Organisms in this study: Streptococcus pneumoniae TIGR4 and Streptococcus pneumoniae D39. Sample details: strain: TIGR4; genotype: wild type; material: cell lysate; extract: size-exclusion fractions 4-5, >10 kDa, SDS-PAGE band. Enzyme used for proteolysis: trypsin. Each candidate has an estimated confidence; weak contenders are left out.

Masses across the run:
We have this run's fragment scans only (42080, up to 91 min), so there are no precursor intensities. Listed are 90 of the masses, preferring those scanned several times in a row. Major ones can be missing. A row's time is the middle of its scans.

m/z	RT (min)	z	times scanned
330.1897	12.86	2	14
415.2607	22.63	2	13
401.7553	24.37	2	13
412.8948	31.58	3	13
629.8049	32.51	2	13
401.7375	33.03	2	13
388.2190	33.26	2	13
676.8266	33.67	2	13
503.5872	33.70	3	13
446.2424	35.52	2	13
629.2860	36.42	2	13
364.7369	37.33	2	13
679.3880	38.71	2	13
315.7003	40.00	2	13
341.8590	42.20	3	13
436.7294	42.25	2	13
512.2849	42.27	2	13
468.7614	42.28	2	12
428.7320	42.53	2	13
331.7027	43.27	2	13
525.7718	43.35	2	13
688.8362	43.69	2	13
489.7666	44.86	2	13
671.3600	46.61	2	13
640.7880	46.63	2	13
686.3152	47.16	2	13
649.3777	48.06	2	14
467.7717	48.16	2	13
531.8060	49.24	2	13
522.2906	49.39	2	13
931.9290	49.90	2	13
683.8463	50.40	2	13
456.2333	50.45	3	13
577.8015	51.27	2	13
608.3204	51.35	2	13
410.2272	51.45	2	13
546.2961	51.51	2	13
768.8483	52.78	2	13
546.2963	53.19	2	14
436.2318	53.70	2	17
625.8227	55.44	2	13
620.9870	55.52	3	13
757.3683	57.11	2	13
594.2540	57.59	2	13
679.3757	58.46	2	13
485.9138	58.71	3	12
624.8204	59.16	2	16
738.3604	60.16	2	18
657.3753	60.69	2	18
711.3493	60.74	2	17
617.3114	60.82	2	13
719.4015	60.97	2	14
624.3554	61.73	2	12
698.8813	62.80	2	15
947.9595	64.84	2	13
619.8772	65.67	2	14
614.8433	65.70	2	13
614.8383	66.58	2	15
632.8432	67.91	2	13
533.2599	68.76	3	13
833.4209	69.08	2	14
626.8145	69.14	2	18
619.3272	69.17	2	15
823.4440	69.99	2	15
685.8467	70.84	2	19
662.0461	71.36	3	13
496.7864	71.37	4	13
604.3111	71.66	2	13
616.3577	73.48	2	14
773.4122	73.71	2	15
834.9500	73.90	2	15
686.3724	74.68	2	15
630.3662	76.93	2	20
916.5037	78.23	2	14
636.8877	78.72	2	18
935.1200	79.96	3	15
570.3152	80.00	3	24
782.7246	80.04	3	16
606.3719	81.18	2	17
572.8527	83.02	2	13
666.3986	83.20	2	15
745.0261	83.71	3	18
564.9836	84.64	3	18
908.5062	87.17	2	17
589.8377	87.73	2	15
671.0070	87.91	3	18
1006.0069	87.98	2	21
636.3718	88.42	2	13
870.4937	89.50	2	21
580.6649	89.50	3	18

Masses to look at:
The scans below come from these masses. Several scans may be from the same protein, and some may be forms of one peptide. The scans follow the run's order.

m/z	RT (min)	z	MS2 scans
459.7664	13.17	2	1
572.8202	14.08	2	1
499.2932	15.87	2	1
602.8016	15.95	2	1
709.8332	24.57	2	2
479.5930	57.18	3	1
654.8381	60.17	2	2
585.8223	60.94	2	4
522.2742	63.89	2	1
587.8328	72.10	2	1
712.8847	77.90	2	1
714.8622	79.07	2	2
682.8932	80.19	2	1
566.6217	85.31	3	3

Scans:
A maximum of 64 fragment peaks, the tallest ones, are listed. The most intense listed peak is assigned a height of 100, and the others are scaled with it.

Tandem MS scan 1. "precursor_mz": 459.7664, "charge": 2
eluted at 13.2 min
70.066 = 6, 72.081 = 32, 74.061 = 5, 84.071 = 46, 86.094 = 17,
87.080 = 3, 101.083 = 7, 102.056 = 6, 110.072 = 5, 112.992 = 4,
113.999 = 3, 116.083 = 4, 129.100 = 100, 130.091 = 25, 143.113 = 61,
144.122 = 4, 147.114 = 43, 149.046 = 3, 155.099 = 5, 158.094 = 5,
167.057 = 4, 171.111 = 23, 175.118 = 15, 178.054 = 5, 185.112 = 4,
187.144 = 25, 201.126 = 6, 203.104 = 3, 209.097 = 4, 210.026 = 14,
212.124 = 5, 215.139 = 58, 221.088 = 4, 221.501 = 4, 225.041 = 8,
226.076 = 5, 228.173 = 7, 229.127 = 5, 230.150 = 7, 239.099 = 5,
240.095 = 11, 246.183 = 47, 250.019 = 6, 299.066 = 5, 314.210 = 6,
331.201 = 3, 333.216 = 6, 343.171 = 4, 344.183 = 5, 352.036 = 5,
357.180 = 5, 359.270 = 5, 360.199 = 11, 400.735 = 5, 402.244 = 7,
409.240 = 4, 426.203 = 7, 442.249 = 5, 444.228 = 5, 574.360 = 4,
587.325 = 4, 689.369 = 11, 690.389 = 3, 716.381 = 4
Assignment: TKDIQSVK (0.99)
Assigned peaks:
immonium V 72.081
a1 74.061
y1 147.114
y2-H2O 228.173
b2 230.150
y2 246.183
y3 333.216
DIQ internal 357.180
y7-NH3 2+ 400.735
y7 2+ 409.240
y5 574.360

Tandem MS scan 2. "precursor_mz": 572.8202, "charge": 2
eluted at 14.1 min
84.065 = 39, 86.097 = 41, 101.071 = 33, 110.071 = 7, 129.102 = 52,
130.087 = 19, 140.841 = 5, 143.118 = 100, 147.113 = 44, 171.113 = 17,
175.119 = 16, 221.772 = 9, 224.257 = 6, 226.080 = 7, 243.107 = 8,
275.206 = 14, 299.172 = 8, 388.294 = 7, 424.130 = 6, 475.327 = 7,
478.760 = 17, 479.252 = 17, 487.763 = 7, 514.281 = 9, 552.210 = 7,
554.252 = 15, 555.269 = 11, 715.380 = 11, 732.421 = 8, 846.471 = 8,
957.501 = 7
Assignment: GIQNQESLKK (0.99)
Assigned peaks:
immonium L/I 86.097
immonium Q 101.071
y1-H2O 129.102
y1-NH3 130.087
a2 143.118
y1 147.113
b2 171.113
QN internal 243.107
y2 275.206
b3 299.172
y3 388.294
y4 475.327
y8-H2O 2+ 478.760
y8-NH3 2+ 479.252
y8 2+ 487.763
y6 732.421
y7 846.471
y8-NH3 957.501

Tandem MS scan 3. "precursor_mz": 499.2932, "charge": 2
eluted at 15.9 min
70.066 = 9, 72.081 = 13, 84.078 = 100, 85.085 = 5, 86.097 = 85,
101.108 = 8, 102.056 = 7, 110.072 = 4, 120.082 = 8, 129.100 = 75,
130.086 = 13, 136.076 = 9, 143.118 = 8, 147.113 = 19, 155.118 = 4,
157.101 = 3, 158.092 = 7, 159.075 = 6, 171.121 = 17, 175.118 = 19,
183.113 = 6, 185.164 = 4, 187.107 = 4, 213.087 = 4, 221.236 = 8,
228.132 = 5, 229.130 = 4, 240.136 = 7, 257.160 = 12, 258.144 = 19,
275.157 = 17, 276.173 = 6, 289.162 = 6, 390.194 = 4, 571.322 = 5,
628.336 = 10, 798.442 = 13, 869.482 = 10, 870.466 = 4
Assignment: KAGLGPEVAR (0.99)
Assigned peaks:
immonium P 70.066
immonium V 72.081
immonium L/I 86.097
a1 101.108
immonium E 102.056
y1-NH3 158.092
y1 175.118
b2-NH3 183.113
GLG internal 228.132
y2-NH3 229.130
b3-NH3 240.136
b3 257.160
y5 571.322
y6 628.336
y8 798.442
y9 869.482

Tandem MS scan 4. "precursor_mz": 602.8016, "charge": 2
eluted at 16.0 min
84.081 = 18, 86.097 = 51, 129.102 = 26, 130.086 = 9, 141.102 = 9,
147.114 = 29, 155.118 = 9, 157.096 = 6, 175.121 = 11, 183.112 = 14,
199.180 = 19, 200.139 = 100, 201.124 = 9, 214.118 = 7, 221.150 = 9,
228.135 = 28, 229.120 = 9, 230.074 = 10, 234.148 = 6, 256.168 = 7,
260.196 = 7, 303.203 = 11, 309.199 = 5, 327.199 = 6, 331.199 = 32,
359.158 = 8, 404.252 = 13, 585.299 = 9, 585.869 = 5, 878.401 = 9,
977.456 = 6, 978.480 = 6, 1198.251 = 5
Assignment: NIVNAC(cam)TTPSK (0.99)
Assigned peaks:
immonium K-NH3 84.081
immonium L/I 86.097
y1-H2O 129.102
y1-NH3 130.086
y1 147.114
a2 200.139
VN internal 214.118
b2 228.135
y2 234.148
b3 327.199
y3 331.199
y8 878.401
y9 977.456

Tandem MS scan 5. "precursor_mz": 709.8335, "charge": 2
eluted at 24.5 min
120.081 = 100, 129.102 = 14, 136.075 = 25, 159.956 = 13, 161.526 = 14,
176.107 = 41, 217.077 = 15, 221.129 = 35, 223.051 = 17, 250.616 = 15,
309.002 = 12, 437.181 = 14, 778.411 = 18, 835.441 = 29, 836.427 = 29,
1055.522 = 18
Assignment: FTDGYGPNASVYK (0.90)
Assigned peaks:
immonium F 120.081
y1-H2O 129.102
immonium Y 136.075
a2 221.129
y7 778.411
y8 835.441
y10 1055.522

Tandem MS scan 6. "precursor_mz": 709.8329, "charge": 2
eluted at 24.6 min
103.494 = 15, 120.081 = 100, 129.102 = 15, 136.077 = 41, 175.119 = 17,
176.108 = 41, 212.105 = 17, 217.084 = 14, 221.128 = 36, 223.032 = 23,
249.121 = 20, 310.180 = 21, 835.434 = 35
Assignment: FTDGYGPNASVYK (0.90)
Assigned peaks:
immonium F 120.081
y1-H2O 129.102
immonium Y 136.077
TD internal 217.084
a2 221.128
b2 249.121
y2 310.180
y8 835.434

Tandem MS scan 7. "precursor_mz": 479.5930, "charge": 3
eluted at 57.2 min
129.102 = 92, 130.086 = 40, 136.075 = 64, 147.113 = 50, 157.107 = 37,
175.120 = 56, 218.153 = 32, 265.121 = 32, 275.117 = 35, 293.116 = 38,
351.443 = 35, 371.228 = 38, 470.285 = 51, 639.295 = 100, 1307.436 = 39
Assignment: KEIVQSIYEEAK (0.90)
Assigned peaks:
y1-H2O 129.102
y1-NH3 130.086
immonium Y 136.075
y1 147.113
y2 218.153
YE-CO internal 265.121
YE internal 293.116
b3 371.228
y5 639.295

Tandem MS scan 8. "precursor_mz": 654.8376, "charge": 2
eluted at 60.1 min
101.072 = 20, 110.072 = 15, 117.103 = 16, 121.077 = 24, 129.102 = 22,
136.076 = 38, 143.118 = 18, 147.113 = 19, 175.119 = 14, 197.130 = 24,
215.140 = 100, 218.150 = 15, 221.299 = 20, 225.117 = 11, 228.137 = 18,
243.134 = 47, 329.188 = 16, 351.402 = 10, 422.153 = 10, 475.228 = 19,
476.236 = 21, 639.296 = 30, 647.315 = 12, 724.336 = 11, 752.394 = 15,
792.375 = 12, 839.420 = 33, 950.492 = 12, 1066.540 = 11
Relative to scan 7, the neutral mass is about 128.10 Da lighter. Shared peaks include scan 7's y1, y2 and y5. Moved by the same mass: that scan's b3 to 243.134 (b2 here).
Assignment: EIVQSIYEEAK (0.99)
Assigned peaks:
immonium Q 101.072
y1-H2O 129.102
immonium Y 136.076
y1 147.113
a2 215.140
y2 218.150
b2 243.134
YEE internal 422.153
y8-H2O 2+ 475.228
y4 476.236
y5 639.296
y7 839.420
y9 1066.540

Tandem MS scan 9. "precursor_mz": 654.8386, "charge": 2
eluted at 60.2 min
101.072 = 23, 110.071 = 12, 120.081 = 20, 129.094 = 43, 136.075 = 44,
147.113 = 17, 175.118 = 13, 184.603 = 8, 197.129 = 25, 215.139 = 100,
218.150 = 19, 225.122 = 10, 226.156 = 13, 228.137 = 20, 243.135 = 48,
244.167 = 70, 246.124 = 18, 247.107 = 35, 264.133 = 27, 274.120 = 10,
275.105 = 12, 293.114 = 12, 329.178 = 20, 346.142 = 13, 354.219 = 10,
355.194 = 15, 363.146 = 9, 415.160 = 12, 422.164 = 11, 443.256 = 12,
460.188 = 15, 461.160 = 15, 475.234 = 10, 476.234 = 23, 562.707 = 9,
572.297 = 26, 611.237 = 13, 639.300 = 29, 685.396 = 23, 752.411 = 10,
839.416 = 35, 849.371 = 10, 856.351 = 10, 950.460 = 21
The same precursor as scan 8 and at about the same time. Shared peaks include scan 8's b2, y1, y2, y4, y5 and y7.
Assignment: EIVQSIYEEAK (0.99)
Assigned peaks:
immonium Q 101.072
immonium Y 136.075
y1 147.113
a2 215.139
y2 218.150
b2-H2O 225.122
b2 243.135
y8-H2O 2+ 475.234
y4 476.234
y5 639.300
y7 839.416

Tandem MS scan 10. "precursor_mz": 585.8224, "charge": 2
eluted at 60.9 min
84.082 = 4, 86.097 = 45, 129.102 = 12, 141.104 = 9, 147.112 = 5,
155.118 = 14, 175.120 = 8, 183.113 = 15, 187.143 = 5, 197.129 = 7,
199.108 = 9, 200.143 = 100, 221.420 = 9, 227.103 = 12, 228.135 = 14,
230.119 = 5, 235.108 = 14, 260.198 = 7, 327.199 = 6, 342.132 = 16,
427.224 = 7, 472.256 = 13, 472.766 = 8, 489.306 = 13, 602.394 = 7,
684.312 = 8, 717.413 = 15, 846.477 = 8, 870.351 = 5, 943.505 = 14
Assignment: NIPEDITQLK (0.99)
Assigned peaks:
immonium K-NH3 84.082
immonium L/I 86.097
y1-H2O 129.102
y1 147.112
PE-CO internal 199.108
a2 200.143
PE internal 227.103
b2 228.135
y2 260.198
PED internal 342.132
y8 2+ 472.256
y4 489.306
y5 602.394
y6 717.413
y8 943.505

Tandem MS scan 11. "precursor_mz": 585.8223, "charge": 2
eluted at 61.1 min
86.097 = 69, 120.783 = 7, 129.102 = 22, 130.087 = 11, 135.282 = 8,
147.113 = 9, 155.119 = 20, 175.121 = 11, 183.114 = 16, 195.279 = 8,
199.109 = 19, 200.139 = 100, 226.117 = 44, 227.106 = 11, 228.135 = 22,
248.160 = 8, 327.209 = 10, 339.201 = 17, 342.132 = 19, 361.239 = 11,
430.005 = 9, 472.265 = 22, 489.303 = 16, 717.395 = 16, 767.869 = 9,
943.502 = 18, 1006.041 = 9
The same precursor as scan 10 and at about the same time. Recurring here: scan 10's b2, y1, y4, y8 and y8 2+.
Assignment: NIPEDITQLK (0.90)
Assigned peaks:
immonium L/I 86.097
y1-H2O 129.102
y1-NH3 130.087
y1 147.113
a2 200.139
b2 228.135
PED internal 342.132
y8 2+ 472.265
y4 489.303
y8 943.502

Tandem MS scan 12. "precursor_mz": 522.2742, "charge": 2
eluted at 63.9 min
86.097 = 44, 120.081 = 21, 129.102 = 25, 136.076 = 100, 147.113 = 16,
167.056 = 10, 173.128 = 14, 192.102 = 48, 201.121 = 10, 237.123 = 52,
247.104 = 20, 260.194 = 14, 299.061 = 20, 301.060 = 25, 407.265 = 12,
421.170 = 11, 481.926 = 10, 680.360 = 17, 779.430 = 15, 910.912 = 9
Assignment: YTVSADFLK (0.99)
Assigned peaks:
immonium L/I 86.097
immonium F 120.081
y1-H2O 129.102
immonium Y 136.076
y1 147.113
TV-CO internal 173.128
TV internal 201.121
a2 237.123
y2 260.194
y3 407.265
SADF internal 421.170
y6 680.360
y7 779.430

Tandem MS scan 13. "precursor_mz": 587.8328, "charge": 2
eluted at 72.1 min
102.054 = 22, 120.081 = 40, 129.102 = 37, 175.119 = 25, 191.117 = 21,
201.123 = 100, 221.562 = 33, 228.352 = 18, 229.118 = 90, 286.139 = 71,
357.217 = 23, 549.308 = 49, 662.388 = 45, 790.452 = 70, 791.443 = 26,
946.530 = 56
Assignment: VEGVQLFNIR (0.99)
Assigned peaks:
immonium E 102.054
immonium F 120.081
y1 175.119
a2 201.123
b2 229.118
b3 286.139
y4 549.308
y5 662.388
y6 790.452
y8 946.530

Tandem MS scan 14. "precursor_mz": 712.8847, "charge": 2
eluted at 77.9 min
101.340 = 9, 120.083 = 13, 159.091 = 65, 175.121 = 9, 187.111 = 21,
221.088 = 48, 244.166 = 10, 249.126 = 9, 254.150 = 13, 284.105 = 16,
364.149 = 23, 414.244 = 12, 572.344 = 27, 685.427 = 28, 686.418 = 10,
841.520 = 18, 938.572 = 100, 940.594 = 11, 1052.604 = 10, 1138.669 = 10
Assignment: EGWNPGVLGIVAGR (0.90)
Assigned peaks:
immonium W 159.091
y1 175.121
y6 572.344
y7 685.427
y9 841.520
y10 938.572
y11 1052.604

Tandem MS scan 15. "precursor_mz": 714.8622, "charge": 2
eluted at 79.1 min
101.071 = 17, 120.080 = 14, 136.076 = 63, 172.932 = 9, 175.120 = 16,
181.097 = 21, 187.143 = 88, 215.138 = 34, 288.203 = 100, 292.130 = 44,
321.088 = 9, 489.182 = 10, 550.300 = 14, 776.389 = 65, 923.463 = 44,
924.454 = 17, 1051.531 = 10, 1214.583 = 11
Assignment: TIYQFPEFDIR (0.99)
Assigned peaks:
immonium Q 101.071
immonium F 120.080
immonium Y 136.076
y1 175.120
a2 187.143
b2 215.138
y2 288.203
YQ internal 292.130
y4 550.300
y6 776.389
y7 923.463
y8 1051.531
y9 1214.583

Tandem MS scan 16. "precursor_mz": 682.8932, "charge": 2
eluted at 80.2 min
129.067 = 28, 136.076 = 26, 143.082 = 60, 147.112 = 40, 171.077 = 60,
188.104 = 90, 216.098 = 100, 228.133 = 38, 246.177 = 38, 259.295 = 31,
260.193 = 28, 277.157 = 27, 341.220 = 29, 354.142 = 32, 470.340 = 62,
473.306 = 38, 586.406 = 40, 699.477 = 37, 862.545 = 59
Assignment: NTSSLYILNIVK (0.99)
Assigned peaks:
immonium Y 136.076
y1 147.112
a2 188.104
b2 216.098
LN internal 228.133
y2 246.177
ILN internal 341.220
y4 473.306
y6 699.477
y7 862.545

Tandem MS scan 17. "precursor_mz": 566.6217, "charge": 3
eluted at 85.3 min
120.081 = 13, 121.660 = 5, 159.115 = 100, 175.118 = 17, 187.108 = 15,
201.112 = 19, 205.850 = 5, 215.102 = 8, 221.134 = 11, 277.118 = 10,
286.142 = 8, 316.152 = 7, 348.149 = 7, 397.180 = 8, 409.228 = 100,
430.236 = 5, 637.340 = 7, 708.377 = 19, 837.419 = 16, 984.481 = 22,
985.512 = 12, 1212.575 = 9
Assignment: SVEAVDIFEALDPHR (0.99)
Assigned peaks:
immonium F 120.081
a2 159.115
y1 175.118
b2 187.108
VD internal 215.102
FE internal 277.118
b3 316.152
y3 409.228
y5 637.340
y6 708.377
y7 837.419
y8 984.481

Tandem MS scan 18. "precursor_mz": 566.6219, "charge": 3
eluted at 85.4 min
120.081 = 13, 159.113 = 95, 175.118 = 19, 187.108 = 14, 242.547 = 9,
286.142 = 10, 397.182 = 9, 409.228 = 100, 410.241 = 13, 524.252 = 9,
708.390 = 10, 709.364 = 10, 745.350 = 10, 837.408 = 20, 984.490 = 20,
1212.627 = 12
Same precursor as scan 17 and at about the same time. Shared peaks include scan 17's b2, y1, y3, y6, y7 and y8.
Assignment: SVEAVDIFEALDPHR (0.99)
Assigned peaks:
immonium F 120.081
a2 159.113
y1 175.118
b2 187.108
y3 409.228
y4 524.252
y6 708.390
y7 837.408
y8 984.490

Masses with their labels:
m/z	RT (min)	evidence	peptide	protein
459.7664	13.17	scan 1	TKDIQSVK	Polysaccharide transporter (A0A0H2UNM3)
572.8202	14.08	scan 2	GIQNQESLKK	recJ
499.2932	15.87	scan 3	KAGLGPEVAR	recJ
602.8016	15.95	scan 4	NIVNAC(cam)TTPSK	Polysaccharide transporter (A0A0H2UNM3)
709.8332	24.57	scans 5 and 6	FTDGYGPNASVYK	recJ
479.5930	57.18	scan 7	KEIVQSIYEEAK	recJ
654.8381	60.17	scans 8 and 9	EIVQSIYEEAK	recJ
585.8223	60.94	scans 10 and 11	NIPEDITQLK	recJ
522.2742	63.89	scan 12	YTVSADFLK	Polysaccharide transporter (A0A0H2UNM3)
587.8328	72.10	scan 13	VEGVQLFNIR	recJ
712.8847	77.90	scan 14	EGWNPGVLGIVAGR	recJ
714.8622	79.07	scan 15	TIYQFPEFDIR	recJ
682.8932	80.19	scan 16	NTSSLYILNIVK	Polysaccharide transporter (A0A0H2UNM3)
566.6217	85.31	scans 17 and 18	SVEAVDIFEALDPHR	recJ

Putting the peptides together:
- Scans 1, 4, 12 and 16: 4 peptides of Polysaccharide transporter (SP_0356, A0A0H2UNM3). These scans cover residues 11-22, 70-80, 277-284 and 317-325 of its 413 residues.
- Scans 2, 3, 5, 6, 7, 8, 9, 10, 11, 13, 14, 15, 17 and 18: 10 peptides of Single-stranded-DNA-specific exonuclease RecJ (recJ, A0A0H2UP28). These scans cover residues 25-34, 40-49, 120-132, 324-335, 350-363, 388-402, 559-568, 600-609 and 647-657 of its 740 residues.